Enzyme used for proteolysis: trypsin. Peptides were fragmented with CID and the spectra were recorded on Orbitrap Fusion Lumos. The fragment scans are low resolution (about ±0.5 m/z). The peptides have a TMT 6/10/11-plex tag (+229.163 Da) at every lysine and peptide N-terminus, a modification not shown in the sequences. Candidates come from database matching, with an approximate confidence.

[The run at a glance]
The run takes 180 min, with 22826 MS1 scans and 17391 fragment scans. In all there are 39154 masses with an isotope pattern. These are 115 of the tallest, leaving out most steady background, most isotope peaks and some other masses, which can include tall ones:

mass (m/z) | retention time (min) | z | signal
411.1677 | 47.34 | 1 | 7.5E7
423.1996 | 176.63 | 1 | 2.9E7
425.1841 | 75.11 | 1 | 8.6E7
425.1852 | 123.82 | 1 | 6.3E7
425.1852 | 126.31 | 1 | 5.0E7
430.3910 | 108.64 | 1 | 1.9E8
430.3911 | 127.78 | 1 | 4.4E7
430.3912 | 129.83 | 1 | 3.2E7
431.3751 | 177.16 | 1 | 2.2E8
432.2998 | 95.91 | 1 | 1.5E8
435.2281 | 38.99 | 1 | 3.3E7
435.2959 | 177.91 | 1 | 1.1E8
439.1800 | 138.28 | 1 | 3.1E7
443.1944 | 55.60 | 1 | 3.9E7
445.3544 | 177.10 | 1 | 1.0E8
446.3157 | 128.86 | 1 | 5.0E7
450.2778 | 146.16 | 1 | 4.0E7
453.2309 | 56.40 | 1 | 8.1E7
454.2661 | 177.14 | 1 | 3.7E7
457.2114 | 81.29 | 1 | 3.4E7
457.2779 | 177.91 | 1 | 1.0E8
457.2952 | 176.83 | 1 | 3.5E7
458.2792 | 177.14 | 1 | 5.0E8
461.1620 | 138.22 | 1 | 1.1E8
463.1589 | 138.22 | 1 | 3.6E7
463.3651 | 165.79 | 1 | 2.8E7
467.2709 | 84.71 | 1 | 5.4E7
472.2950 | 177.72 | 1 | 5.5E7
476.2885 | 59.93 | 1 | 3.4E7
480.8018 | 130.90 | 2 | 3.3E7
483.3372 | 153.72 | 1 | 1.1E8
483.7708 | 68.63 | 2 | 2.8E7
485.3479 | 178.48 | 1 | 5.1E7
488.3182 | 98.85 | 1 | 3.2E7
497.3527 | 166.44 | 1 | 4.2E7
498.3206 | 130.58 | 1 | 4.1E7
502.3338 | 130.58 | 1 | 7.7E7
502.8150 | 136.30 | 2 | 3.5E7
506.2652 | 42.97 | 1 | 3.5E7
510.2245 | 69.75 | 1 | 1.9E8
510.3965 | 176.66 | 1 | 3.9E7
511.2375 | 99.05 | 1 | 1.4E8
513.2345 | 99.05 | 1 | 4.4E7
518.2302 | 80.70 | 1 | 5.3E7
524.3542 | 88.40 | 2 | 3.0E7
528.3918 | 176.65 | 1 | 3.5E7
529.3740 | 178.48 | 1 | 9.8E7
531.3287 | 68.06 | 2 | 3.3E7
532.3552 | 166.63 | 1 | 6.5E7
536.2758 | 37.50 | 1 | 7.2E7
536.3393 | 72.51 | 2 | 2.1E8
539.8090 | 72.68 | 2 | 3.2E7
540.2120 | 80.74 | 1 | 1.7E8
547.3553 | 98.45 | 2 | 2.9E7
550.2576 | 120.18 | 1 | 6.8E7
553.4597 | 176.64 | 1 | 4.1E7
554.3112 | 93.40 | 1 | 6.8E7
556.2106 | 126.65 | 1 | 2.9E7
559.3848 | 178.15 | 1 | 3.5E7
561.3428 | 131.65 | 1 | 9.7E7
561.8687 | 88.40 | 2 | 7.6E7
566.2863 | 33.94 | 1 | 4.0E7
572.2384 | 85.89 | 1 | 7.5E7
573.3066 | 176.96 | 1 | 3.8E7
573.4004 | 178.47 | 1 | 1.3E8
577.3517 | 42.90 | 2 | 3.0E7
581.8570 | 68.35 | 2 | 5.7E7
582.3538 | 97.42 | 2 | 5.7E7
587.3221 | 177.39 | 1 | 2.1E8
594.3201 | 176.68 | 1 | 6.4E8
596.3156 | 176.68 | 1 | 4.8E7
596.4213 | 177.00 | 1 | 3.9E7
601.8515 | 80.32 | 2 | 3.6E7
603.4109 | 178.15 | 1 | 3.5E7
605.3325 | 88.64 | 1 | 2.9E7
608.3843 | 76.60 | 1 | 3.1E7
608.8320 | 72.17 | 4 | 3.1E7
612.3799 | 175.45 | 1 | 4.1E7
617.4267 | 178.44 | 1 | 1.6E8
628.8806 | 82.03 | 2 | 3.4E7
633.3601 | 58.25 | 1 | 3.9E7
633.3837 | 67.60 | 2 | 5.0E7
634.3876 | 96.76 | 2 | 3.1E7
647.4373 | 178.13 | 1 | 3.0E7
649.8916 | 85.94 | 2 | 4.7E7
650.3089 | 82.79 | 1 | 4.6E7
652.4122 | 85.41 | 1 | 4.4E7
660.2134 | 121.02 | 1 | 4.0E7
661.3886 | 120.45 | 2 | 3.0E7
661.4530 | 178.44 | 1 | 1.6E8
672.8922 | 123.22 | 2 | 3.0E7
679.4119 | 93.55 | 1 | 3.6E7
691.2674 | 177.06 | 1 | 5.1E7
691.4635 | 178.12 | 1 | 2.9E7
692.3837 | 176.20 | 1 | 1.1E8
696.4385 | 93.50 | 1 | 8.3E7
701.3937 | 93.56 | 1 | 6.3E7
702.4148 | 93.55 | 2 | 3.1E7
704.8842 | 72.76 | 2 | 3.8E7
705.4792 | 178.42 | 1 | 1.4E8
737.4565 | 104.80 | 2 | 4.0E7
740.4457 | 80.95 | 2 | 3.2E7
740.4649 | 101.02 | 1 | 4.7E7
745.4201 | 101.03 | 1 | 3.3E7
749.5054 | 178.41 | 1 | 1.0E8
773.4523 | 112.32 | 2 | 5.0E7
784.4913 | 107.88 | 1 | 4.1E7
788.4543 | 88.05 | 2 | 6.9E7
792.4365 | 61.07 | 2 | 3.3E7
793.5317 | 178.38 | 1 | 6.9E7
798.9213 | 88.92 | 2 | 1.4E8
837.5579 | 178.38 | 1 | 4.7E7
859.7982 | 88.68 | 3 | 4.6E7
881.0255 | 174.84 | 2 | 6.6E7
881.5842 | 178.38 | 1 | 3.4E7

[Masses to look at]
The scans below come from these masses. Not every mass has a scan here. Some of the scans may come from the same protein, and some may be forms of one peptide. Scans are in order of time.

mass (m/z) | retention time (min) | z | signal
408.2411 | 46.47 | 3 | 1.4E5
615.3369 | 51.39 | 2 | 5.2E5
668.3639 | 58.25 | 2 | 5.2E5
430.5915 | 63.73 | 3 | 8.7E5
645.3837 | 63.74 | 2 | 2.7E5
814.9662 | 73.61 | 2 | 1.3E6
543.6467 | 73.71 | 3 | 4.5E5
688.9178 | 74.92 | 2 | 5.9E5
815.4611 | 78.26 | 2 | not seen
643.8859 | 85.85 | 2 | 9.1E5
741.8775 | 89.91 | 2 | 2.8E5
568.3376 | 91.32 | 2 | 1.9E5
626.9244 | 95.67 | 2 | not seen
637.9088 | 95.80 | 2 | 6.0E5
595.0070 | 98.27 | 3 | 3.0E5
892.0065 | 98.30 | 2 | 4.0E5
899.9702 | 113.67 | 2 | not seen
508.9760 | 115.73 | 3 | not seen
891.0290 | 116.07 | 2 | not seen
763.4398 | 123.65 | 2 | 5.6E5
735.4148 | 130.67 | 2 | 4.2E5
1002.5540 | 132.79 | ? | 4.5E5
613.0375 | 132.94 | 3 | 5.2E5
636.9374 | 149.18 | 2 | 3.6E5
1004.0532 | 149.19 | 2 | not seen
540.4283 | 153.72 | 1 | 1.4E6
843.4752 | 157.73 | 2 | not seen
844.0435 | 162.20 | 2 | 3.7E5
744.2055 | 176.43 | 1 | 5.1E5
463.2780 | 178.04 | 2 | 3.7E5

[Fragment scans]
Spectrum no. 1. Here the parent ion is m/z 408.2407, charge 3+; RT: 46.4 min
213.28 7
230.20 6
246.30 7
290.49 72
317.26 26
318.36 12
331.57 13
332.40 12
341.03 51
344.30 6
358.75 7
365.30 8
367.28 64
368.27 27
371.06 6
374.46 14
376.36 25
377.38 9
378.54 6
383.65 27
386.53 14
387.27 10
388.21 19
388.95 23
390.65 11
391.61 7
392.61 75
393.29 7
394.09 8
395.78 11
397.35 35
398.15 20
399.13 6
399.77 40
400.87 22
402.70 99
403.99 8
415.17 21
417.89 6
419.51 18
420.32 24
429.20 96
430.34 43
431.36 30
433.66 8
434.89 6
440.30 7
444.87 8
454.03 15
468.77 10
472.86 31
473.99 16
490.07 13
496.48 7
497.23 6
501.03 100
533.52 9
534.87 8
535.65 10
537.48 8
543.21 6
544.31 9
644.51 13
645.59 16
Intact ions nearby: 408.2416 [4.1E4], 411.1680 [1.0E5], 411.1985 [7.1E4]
ID: HPDTLLAAR
Probability: 85%
Other candidates: none found
Peak identities:
- precursor-H2O³⁺, 402.70
- y8²⁺, 429.20
- b3²⁺, 290.49
- b1, 367.28
- b4²⁺, 341.03
- b5²⁺, 397.35
- y3, 317.26
- b6²⁺, 454.03
- y6, 644.51
- y2, 246.30

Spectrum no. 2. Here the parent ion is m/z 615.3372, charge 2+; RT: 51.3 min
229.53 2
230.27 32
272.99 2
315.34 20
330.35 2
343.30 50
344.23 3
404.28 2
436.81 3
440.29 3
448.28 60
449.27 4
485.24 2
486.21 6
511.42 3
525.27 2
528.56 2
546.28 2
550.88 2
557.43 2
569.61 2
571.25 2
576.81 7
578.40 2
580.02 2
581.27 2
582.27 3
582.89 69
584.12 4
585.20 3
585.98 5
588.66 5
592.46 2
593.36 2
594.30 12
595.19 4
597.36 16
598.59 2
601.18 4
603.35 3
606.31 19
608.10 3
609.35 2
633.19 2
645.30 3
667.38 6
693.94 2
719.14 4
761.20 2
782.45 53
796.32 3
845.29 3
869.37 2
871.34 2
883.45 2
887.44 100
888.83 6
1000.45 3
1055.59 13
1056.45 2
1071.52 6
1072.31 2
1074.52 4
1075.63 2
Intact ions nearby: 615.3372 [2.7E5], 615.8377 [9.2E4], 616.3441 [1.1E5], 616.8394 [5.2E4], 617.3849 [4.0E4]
ID: IPAGVDTGDR
Probability: 80%
Other candidates: none found
Peak identities:
- y9, 887.44
- y4, 448.28
- b6, 782.45
- b1, 343.30
- a1, 315.34
- precursor-H2O²⁺, 606.31
- b9, 1055.59
- b5, 667.38
- y4 isotope, 449.27
- b2, 440.29
- b3, 511.42
- y6-NH3, 645.30
- b7, 883.45
- b9 isotope, 1056.45

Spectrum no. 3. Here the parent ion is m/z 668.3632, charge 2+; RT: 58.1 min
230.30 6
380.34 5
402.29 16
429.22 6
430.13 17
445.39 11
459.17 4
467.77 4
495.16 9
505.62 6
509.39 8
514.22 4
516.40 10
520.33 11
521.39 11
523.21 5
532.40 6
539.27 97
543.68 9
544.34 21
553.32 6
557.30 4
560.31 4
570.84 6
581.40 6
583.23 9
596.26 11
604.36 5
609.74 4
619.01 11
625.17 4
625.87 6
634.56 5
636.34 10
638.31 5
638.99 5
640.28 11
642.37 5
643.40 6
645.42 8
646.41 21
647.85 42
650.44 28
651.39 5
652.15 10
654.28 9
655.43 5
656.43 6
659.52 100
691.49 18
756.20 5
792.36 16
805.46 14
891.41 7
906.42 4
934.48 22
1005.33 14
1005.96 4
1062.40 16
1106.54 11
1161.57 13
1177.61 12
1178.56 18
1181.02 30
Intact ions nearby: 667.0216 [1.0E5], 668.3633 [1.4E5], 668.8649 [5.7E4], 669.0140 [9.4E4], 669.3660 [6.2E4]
ID: TNVFNEQVR
Probability: 99%
Other candidates: none found
Peak identities:
- precursor-H2O²⁺, 659.52
- b6, 934.48
- b3, 544.34
- b4, 691.49
- y6, 792.36
- y3, 402.29
- b7, 1062.40
- b5, 805.46
- b8, 1161.57
- b2, 445.39
- a3, 516.40
- y5, 645.42
- y7, 891.41
- y4-NH3, 514.22

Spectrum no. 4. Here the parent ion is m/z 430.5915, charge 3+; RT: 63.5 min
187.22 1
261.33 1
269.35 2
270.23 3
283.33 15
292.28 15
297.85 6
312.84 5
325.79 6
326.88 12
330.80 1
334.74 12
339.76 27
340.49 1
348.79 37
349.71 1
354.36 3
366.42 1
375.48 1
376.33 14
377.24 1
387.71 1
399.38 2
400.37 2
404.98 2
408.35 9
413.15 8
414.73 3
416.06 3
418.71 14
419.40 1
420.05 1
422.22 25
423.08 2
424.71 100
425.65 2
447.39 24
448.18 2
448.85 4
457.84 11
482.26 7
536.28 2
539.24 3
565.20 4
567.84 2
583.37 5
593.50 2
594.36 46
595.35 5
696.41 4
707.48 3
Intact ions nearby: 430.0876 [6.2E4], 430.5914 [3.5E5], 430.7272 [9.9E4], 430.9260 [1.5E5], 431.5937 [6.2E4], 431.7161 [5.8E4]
ID: DHTLFAK
Probability: 95%
Other candidates: none found
Peak identities:
- precursor-H2O³⁺, 424.71
- y3, 594.36
- b4²⁺, 348.79
- b4-H2O²⁺, 339.76
- b5²⁺, 422.22
- y2, 447.39
- b3²⁺, 292.28
- y1, 376.33
- b6²⁺, 457.84
- b2, 482.26
- y3²⁺, 297.85
- b3, 583.37
- y3 isotope, 595.35
- b4, 696.41
- y4²⁺, 354.36
- y4, 707.48
- y5²⁺, 404.98
- y1 isotope, 377.24

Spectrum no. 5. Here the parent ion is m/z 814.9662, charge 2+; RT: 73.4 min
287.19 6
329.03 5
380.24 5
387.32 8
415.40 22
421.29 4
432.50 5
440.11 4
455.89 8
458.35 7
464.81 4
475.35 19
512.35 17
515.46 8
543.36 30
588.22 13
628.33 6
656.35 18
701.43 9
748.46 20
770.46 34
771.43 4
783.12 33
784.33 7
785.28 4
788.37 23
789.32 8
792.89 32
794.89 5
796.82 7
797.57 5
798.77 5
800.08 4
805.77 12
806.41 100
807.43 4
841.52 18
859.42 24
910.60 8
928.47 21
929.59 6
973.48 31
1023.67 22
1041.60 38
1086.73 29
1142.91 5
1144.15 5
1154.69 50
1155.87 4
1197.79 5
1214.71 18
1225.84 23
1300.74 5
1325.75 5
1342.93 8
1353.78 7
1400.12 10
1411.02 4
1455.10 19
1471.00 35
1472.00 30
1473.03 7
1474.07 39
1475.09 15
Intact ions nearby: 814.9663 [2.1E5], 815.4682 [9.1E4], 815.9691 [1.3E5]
ID: GQQLNASIIAQTR
Probability: 99%
Other candidates: none found
Peak identities:
- precursor-H2O²⁺, 806.41
- b9, 1154.69
- b8, 1041.60
- b5, 770.46
- y9, 973.48
- b3, 543.36
- y10, 1086.73
- y8, 859.42
- y7, 788.37
- b10, 1225.84
- b8-H2O, 1023.67
- b2, 415.40
- b7, 928.47
- y4, 475.35
- y11, 1214.71
- b4, 656.35
- b6, 841.52
- y5, 588.22
- y6, 701.43
- a2, 387.32
- y7 isotope, 789.32
- b7-H2O, 910.60
- y12, 1342.93
- a3, 515.46
- b11, 1353.78
- y4-NH3, 458.35
- a4, 628.33
- b1, 287.19
- b7 isotope, 929.59
- b9 isotope, 1155.87

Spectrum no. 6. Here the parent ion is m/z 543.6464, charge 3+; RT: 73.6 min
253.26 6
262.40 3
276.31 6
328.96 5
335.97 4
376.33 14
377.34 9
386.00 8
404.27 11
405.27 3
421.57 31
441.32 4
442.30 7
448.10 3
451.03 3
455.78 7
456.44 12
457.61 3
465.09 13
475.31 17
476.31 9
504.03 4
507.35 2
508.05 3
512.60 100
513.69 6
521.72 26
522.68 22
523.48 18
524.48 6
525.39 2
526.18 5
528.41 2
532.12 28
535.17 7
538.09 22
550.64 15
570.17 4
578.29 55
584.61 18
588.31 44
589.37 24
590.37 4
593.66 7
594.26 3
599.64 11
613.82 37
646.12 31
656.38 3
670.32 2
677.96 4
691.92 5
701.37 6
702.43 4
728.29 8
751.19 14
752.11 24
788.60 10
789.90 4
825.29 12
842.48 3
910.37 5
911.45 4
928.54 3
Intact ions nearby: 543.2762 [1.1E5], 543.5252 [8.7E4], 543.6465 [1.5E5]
Same neutral mass as scan 5, at another charge and at about the same time. Recurring here: scan 5's b4, b7, y4, y5, y6 and y7.
ID: GQQLNASIIAQTR
Probability: 99%
Other candidates: none found
Peak identities:
- b8-H2O²⁺, 512.60
- b9²⁺, 578.29
- y5, 588.31
- b10²⁺, 613.82
- b6²⁺, 421.57
- b8²⁺, 521.72
- y4, 475.31
- b7²⁺, 465.09
- y3, 404.27
- y7, 788.60
- b12²⁺, 728.29
- y6, 701.37
- y2, 276.31
- y6 isotope, 702.43
- y3 isotope, 405.27
- b4, 656.38
- b7, 928.54

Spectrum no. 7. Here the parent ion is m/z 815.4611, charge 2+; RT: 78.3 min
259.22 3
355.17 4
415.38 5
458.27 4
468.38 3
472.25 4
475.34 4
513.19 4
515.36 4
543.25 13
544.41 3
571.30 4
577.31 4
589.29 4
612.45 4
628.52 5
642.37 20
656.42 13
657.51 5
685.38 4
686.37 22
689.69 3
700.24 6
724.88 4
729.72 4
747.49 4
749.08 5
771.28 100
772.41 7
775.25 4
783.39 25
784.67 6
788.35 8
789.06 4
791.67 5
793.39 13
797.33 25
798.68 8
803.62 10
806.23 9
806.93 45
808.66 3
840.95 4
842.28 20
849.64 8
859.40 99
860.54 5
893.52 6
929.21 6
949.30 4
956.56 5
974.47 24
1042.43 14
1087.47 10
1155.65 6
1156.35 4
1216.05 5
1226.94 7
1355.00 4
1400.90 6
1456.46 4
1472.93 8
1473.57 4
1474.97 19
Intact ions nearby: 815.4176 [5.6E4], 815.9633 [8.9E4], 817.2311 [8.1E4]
Compared with scan 5, this peptide measures about 0.99 Da heavier. The peaks in common include scan 5's b3, b4, y4, y7 and y8.
ID: GQQLN[Deamidated]ASIIAQTR
Probability: 99%
Other candidates: none found
Peak identities:
- b5, 771.28
- y8, 859.40
- y9, 974.47
- b6, 842.28
- b8, 1042.43
- b3, 543.25
- b4, 656.42
- y10, 1087.47
- precursor-H2O²⁺, 806.23
- y7, 788.35
- b5 isotope, 772.41
- b9, 1155.65
- b7, 929.21
- b4 isotope, 657.51
- y8 isotope, 860.54
- y9-H2O, 956.56
- y4-NH3, 458.27
- y4, 475.34
- y5-NH3, 571.30
- a3, 515.36

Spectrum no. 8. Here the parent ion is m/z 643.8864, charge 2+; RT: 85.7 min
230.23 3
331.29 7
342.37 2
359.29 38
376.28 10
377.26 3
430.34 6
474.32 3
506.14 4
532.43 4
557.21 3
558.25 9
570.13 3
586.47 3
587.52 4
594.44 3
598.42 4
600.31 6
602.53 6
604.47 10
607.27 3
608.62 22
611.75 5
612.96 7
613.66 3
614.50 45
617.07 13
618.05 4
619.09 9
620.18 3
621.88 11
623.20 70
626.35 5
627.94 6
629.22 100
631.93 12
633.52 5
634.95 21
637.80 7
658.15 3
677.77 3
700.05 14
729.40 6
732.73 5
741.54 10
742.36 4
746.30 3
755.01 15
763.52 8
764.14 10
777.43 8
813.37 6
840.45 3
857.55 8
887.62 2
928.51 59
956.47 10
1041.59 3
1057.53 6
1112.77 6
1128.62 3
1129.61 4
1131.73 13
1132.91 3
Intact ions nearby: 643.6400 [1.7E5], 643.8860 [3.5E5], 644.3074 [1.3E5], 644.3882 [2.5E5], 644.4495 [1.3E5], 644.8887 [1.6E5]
ID: TVQAALDIAR
Probability: 99%
Other candidates: none found
Peak identities:
- b4, 629.22
- b7, 928.51
- y3, 359.29
- precursor-H2O²⁺, 634.95
- y9, 956.47
- b3, 558.25
- y8, 857.55
- b1, 331.29
- b6, 813.37
- b2, 430.34
- b9, 1112.77
- y7, 729.40
- b8, 1041.59
- y8-NH3, 840.45
- y4, 474.32

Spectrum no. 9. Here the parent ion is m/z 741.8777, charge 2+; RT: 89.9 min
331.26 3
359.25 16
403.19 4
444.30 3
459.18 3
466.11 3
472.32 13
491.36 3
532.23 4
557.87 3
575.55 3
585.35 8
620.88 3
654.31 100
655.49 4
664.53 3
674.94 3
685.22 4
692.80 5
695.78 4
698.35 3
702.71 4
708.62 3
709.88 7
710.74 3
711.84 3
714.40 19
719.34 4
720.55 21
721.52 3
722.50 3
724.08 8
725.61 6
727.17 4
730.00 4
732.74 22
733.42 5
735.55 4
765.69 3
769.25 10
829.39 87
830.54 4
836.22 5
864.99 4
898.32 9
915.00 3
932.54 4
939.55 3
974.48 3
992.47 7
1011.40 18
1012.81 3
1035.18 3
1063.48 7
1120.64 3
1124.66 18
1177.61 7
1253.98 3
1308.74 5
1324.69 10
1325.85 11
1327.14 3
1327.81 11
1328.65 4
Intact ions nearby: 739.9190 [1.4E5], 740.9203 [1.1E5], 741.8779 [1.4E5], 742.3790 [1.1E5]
ID: EILEDYAGGMR
Probability: 99%
Other candidates: none found
Peak identities:
- y6, 654.31
- b5, 829.39
- precursor-H2O²⁺, 732.74
- b4, 714.40
- y9, 1011.40
- y10, 1124.66
- b1, 359.25
- b2, 472.32
- y7, 769.25
- y8, 898.32
- b3, 585.35
- b9, 1177.61
- b7, 1063.48
- b6, 992.47
- b10, 1308.74
- y4-NH3, 403.19
- y6 isotope, 655.49
- b5 isotope, 830.54
- b8, 1120.64
- a1, 331.26
- b6-H2O, 974.48
- a2, 444.30
- y5, 491.36

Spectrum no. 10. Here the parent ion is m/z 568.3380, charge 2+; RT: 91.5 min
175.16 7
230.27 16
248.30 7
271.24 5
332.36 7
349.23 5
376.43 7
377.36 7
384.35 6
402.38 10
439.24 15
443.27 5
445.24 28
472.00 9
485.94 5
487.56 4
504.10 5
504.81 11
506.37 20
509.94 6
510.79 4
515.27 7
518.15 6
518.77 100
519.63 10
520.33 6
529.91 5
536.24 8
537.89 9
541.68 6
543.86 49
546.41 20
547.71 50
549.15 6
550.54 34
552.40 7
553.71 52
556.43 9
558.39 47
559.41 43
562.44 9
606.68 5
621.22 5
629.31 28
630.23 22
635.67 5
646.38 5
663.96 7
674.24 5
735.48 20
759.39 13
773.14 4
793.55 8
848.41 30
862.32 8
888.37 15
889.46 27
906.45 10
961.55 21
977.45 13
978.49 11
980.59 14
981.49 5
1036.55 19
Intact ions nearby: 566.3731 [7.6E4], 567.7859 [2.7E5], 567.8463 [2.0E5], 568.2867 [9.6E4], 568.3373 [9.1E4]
ID: FEGTALLR
Probability: 80%
Other candidates: none found
Peak identities:
- b6, 848.41
- b7, 961.55
- b2, 506.37
- b5, 735.48
- y7, 759.39
- y1, 175.16
- y3-NH3, 384.35
- b4-H2O, 646.38
- y2-NH3, 271.24
- a1, 349.23

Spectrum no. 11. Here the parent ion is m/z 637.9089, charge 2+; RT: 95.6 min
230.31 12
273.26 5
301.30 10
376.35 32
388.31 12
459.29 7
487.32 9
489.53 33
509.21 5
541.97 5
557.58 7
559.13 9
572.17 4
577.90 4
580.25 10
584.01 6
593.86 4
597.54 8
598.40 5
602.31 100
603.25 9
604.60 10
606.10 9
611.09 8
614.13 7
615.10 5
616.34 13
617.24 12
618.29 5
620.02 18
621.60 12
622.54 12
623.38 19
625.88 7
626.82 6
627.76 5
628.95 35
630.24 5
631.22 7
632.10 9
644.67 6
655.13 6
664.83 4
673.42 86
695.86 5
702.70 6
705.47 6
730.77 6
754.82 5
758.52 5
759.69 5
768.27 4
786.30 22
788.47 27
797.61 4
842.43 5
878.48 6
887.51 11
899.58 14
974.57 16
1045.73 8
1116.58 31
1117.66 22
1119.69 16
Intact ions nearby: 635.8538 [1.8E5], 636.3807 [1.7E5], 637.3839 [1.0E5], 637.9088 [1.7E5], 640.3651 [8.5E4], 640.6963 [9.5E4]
ID: ASVDAILK
Probability: 99%
Other candidates: none found
Peak identities:
- b4 or y3, 602.31
- y4, 673.42
- precursor-H2O²⁺, 628.95
- y2, 489.53
- y1, 376.35
- y5, 788.47
- b6, 786.30
- y7, 974.57
- b7, 899.58
- b2, 388.31
- y6, 887.51
- b1, 301.30
- b3, 487.32
- a3, 459.29
- a6, 758.52
- a1, 273.26

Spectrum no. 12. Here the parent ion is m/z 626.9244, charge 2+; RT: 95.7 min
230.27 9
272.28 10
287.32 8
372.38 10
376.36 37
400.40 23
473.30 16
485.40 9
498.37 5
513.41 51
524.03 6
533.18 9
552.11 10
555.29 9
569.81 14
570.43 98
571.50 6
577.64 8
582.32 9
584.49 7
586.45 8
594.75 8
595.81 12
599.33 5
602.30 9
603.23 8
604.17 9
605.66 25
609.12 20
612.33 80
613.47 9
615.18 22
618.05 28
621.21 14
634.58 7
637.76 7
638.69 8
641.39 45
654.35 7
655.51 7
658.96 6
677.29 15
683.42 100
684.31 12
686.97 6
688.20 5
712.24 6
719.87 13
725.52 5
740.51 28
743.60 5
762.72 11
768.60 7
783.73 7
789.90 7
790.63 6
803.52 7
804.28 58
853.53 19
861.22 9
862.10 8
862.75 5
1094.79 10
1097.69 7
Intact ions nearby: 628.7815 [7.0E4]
ID: GLIVAPPK
Probability: 99%
Other candidates: none found
Peak identities:
- b5, 683.42
- y3, 570.43
- b4, 612.33
- b3, 513.41
- y4, 641.39
- y1, 376.36
- y5, 740.51
- precursor-H2O²⁺, 618.05
- b2, 400.40
- y6, 853.53
- y2, 473.30
- b5 isotope, 684.31
- a2, 372.38
- b4 isotope, 613.47
- a3, 485.40
- b1, 287.32
- a4, 584.49
- y3 isotope, 571.50

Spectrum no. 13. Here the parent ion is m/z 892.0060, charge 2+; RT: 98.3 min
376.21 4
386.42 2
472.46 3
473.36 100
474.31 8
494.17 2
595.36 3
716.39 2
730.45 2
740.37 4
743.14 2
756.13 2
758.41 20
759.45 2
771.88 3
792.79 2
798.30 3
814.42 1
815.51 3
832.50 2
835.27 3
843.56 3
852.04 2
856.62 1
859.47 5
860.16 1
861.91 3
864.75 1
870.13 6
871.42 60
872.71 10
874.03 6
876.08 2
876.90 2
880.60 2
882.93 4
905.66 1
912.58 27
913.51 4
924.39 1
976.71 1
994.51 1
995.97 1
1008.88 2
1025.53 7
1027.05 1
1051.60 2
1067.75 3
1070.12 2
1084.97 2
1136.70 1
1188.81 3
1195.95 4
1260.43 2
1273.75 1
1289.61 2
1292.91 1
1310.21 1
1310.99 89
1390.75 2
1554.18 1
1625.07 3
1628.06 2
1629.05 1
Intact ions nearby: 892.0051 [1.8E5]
ID: YTTYIPINDPK
Probability: 99%
Other candidates: none found
Peak identities:
- y2, 473.36
- b9, 1310.99
- b5, 871.42
- y6, 912.58
- b4, 758.41
- y2 isotope, 474.31
- y7, 1025.53
- b4-H2O, 740.37
- precursor-H2O²⁺, 882.93
- y6 isotope, 913.51
- y1, 376.21
- a5, 843.56
- b3, 595.36
- y8, 1188.81
- y5, 815.51
- y9, 1289.61
- b2, 494.17
- b4 isotope, 759.45

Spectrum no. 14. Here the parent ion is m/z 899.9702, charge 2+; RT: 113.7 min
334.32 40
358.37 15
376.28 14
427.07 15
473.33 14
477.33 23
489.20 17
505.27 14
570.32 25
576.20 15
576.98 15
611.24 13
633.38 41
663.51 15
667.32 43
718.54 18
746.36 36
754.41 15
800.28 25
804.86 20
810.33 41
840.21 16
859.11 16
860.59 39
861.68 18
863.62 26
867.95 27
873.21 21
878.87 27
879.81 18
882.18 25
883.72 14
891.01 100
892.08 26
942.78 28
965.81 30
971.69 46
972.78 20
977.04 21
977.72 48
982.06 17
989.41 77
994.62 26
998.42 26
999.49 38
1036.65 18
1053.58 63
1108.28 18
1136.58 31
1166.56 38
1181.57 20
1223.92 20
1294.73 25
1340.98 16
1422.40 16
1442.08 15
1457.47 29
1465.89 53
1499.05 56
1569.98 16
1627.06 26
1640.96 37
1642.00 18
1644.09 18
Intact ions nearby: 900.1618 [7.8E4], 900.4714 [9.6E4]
ID: AGFQLNEFSSSGLGR
Probability: 99%
Other candidates: none found
Peak identities:
- precursor-H2O²⁺, 891.01
- b7, 989.41
- y10, 1053.58
- y14, 1499.05
- b4, 633.38
- y8, 810.33
- b6, 860.59
- y11, 1166.56
- b5, 746.36
- b8, 1136.58
- y12, 1294.73
- a3, 477.33
- b6 isotope, 861.68
- a5, 718.54
- y5, 489.20
- y6, 576.20
- y7, 663.51
- b2, 358.37
- b3, 505.27

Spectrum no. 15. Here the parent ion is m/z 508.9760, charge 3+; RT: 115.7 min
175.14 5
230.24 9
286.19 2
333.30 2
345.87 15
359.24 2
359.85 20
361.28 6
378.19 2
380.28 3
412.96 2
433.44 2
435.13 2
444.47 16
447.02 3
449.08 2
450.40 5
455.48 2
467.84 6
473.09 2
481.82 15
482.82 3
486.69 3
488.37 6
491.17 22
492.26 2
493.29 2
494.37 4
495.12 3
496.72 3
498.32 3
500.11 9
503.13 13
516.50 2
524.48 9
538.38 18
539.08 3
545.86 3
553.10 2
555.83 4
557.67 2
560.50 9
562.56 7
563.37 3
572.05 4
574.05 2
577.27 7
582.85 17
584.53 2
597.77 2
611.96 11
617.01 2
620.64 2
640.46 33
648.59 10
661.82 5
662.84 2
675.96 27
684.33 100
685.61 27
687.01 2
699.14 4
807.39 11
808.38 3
ID: MKPFIFGAR
Probability: 99%
Other candidates: none found
Peak identities:
- b7²⁺, 640.46
- b8²⁺, 675.96
- b2²⁺, 359.85
- b5²⁺, 538.38
- y8²⁺, 582.85
- b4²⁺, 481.82
- precursor-H2O³⁺, 503.13
- y7, 807.39
- b6²⁺, 611.96
- b1, 361.28
- y1, 175.14
- y4, 450.40
- y7 isotope, 808.38

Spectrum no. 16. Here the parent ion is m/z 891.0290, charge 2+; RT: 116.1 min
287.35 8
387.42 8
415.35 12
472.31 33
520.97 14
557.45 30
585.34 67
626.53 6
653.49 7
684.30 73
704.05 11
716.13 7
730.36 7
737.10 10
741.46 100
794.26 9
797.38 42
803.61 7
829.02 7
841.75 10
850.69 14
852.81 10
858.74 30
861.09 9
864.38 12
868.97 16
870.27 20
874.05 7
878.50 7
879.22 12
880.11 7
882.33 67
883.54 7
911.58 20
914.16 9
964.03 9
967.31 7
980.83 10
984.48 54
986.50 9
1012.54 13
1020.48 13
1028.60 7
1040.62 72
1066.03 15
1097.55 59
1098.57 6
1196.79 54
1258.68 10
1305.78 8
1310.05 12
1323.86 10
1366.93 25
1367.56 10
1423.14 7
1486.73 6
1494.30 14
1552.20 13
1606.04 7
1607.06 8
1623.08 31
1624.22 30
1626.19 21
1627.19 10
ID: GQGIVLNEPSVVAIR
Probability: 99%
Other candidates: none found
Peak identities:
- y7, 741.46
- b5, 684.30
- b8, 1040.62
- b4, 585.34
- precursor-H2O²⁺, 882.33
- y10, 1097.55
- y11, 1196.79
- y9, 984.48
- b6, 797.38
- b3, 472.31
- y5, 557.45
- y13, 1366.93
- b7, 911.58
- y8, 870.27
- a8, 1012.54
- b2, 415.35
- y12, 1310.05
- b11, 1323.86
- b14, 1607.06
- a2, 387.42
- b11-H2O, 1305.78
- b1, 287.35
- y6-H2O, 626.53
- y10 isotope, 1098.57

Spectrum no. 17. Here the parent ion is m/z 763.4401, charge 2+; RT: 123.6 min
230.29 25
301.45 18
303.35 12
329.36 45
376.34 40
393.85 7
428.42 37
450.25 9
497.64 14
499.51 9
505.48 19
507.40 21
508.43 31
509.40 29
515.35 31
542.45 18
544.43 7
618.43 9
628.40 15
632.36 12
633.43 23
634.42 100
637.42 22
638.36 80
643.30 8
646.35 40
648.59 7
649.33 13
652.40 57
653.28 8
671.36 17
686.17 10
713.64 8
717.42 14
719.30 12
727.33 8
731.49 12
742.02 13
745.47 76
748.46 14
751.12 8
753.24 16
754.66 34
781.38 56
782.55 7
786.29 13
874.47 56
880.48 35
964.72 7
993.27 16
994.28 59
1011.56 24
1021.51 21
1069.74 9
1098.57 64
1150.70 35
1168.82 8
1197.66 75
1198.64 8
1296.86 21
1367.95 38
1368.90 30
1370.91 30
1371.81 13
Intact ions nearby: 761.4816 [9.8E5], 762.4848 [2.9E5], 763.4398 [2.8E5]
ID: VVSMVEFEK
Probability: 99%
Other candidates: none found
Peak identities:
- y3-H2O, 634.42
- b5, 745.47
- y8, 1197.66
- y7, 1098.57
- y3, 652.40
- b6, 874.47
- y4, 781.38
- b1, 329.36
- y1, 376.34
- b4, 646.35
- b2, 428.42
- b8, 1150.70
- y5, 880.48
- precursor-H2O²⁺, 754.66
- b3, 515.35
- y6, 1011.56
- b7, 1021.51
- y2, 505.48
- b4-H2O, 628.40
- a4, 618.43
- y8 isotope, 1198.64
- y3 isotope, 653.28
- y4 isotope, 782.55

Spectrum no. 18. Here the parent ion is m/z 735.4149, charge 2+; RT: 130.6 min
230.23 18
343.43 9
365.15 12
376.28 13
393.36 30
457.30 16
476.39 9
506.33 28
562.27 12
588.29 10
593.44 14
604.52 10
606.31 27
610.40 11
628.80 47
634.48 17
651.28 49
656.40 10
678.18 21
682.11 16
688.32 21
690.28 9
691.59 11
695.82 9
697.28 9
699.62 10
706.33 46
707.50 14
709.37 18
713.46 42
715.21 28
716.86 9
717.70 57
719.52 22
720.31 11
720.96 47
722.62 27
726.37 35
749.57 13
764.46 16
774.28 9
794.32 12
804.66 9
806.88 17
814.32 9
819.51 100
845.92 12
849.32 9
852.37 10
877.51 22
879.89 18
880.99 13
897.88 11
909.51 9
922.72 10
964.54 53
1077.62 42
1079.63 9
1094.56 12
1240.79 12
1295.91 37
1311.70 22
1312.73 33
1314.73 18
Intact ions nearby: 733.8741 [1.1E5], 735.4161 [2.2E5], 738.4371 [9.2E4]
ID: YLSLLPYTDR
Probability: 99%
Other candidates: none found
Peak identities:
- b5, 819.51
- y8, 964.54
- y5, 651.28
- b4, 706.33
- y9, 1077.62
- b9, 1295.91
- precursor-H2O²⁺, 726.37
- b1, 393.36
- b2, 506.33
- y7, 877.51
- y6, 764.46
- b3, 593.44
- b4 isotope, 707.50
- b7, 1079.63

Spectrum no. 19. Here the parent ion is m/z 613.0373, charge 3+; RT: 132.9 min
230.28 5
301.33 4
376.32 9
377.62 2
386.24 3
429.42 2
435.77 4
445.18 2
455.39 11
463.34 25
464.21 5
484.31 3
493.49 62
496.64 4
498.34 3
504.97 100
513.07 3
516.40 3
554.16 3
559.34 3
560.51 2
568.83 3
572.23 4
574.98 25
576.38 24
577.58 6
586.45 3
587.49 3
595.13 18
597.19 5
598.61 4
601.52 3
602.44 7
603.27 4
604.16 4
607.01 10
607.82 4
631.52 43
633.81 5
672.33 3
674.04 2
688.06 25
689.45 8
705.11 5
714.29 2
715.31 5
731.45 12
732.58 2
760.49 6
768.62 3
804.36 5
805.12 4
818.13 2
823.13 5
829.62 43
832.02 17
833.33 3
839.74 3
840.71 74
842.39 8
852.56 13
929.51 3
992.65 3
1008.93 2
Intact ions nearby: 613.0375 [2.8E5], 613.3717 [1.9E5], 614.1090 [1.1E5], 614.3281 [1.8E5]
ID: RAQSVVDYLISK
Probability: 99%
Other candidates: none found
Peak identities:
- b7²⁺, 493.49
- b9²⁺, 631.52
- b8²⁺, 574.98
- b10²⁺, 688.06
- y2, 463.34
- y3, 576.38
- y5, 852.56
- b11²⁺, 731.45
- precursor-H2O³⁺, 607.01
- y1, 376.32
- y4, 689.45
- y2 isotope, 464.21
- b6²⁺, 435.77
- b1, 386.24
- y3-NH3, 559.34
- b4, 672.33
- a2, 429.42

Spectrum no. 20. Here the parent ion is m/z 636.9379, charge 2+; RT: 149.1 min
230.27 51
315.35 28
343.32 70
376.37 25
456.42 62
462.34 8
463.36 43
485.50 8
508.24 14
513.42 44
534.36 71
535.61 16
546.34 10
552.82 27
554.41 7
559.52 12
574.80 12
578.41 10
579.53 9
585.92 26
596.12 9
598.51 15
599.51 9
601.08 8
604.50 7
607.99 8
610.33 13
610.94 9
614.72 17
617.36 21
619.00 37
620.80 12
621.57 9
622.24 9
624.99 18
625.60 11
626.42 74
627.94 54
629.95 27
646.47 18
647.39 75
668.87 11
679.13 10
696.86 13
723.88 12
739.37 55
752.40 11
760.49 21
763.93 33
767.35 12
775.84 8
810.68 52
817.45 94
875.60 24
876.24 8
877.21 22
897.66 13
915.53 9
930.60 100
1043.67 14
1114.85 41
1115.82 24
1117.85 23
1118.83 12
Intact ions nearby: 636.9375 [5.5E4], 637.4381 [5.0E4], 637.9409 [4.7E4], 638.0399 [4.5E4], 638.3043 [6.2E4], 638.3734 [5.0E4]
ID: ILGILASK
Probability: 99%
Other candidates: none found
Peak identities:
- y7, 930.60
- y6, 817.45
- y4, 647.39
- b4, 626.42
- y3, 534.36
- b1, 343.32
- b2, 456.42
- b5, 739.37
- precursor-H2O²⁺, 627.94
- b6, 810.68
- b3, 513.42
- y2, 463.36
- a1, 315.35
- y1, 376.37
- y5, 760.49
- b7, 897.66
- a3, 485.50

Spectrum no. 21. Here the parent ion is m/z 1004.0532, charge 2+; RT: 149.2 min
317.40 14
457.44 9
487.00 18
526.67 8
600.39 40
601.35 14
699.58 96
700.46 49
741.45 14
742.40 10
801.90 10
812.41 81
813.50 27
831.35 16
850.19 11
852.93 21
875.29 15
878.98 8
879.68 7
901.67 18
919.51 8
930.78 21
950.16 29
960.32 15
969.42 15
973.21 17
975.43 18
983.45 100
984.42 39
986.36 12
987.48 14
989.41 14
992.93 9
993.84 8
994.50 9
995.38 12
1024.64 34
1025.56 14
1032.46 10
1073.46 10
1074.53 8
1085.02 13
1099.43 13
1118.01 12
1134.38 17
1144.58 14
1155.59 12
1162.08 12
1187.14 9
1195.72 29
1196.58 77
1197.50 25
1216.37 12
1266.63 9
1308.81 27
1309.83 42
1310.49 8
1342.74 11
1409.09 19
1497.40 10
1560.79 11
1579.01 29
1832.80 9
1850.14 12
ID: SIGLVIPDLENTSYTR
Probability: 99%
Other candidates: none found
Peak identities:
- y8, 983.45
- b5, 699.58
- b6, 812.41
- b5 isotope, 700.46
- b4, 600.39
- y8 isotope, 984.42
- b8, 1024.64
- y10, 1195.72
- y11, 1308.81
- b6 isotope, 813.50
- b1, 317.40
- b4 isotope, 601.35
- y6, 741.45
- b8 isotope, 1025.56
- precursor-H2O²⁺, 995.38
- y14-NH3, 1560.79
- b10, 1266.63
- b15, 1832.80

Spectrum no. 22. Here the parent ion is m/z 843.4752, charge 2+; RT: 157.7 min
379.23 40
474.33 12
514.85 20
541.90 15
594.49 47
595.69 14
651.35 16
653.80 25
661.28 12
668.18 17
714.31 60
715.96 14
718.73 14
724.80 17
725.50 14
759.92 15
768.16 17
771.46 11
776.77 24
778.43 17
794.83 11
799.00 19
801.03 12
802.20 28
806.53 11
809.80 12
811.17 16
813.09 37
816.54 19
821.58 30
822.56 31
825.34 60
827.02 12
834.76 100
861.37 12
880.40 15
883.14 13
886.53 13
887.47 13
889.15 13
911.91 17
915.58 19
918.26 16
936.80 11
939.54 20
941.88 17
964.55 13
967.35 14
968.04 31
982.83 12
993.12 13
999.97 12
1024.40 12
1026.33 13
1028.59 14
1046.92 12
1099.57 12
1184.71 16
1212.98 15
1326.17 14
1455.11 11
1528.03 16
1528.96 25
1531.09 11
ID: GNTGENLLALLEGR
Probability: 99%
Other candidates: none found
Peak identities:
- precursor-H2O²⁺, 834.76
- b6, 802.20
- b7, 915.58
- y11, 1184.71
- b8, 1028.59
- b9, 1099.57
- y4 or a3, 474.33
- y7, 771.46

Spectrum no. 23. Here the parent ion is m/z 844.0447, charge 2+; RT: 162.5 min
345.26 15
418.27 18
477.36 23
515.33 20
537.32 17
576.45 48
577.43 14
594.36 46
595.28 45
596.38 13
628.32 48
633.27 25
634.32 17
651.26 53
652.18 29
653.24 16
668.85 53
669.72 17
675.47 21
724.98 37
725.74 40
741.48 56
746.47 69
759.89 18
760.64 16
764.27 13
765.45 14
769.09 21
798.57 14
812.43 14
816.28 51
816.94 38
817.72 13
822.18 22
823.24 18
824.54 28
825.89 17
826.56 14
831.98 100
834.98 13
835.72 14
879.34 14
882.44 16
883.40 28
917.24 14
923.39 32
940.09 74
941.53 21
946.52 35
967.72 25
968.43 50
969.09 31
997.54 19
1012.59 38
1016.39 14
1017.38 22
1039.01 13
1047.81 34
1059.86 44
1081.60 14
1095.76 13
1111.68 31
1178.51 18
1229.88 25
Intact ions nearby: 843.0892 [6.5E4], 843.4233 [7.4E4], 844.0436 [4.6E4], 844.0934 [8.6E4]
ID: DLGILTVAVVTK
Probability: 99%
Other candidates: none found
Peak identities:
- y5, 746.47
- b5, 741.48
- b4, 628.32
- y3, 576.45
- y8, 1059.86
- b8, 1012.59
- y7, 946.52
- b9, 1111.68
- b6-H2O, 824.54
- y10, 1229.88
- y2, 477.36
- b7, 941.53
- y4, 675.47
- b3, 515.33
- b1, 345.26
- y3 isotope, 577.43
- precursor-H2O²⁺, 834.98

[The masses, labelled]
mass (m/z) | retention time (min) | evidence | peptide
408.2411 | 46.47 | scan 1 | HPDTLLAAR
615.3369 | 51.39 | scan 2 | IPAGVDTGDR (uncertain)
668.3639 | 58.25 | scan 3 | TNVFNEQVR
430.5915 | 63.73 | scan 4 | DHTLFAK
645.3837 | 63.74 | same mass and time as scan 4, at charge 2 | DHTLFAK
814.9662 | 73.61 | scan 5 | GQQLNASIIAQTR
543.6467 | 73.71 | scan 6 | GQQLNASIIAQTR
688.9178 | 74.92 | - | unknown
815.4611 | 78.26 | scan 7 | GQQLN[Deamidated]ASIIAQTR
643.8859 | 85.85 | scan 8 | TVQAALDIAR
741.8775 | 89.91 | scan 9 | EILEDYAGGMR
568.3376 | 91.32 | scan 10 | FEGTALLR (uncertain)
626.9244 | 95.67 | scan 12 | GLIVAPPK
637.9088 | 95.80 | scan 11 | ASVDAILK
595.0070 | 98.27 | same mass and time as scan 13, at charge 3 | YTTYIPINDPK
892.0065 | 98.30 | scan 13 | YTTYIPINDPK
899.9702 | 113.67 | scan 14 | AGFQLNEFSSSGLGR
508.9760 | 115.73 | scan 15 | MKPFIFGAR
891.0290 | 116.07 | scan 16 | GQGIVLNEPSVVAIR
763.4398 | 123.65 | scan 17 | VVSMVEFEK
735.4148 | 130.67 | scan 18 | YLSLLPYTDR
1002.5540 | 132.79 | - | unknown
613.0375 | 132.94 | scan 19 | RAQSVVDYLISK
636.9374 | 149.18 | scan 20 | ILGILASK
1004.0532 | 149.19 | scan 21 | SIGLVIPDLENTSYTR
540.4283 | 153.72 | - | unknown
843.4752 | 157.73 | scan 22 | GNTGENLLALLEGR
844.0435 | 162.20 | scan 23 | DLGILTVAVVTK
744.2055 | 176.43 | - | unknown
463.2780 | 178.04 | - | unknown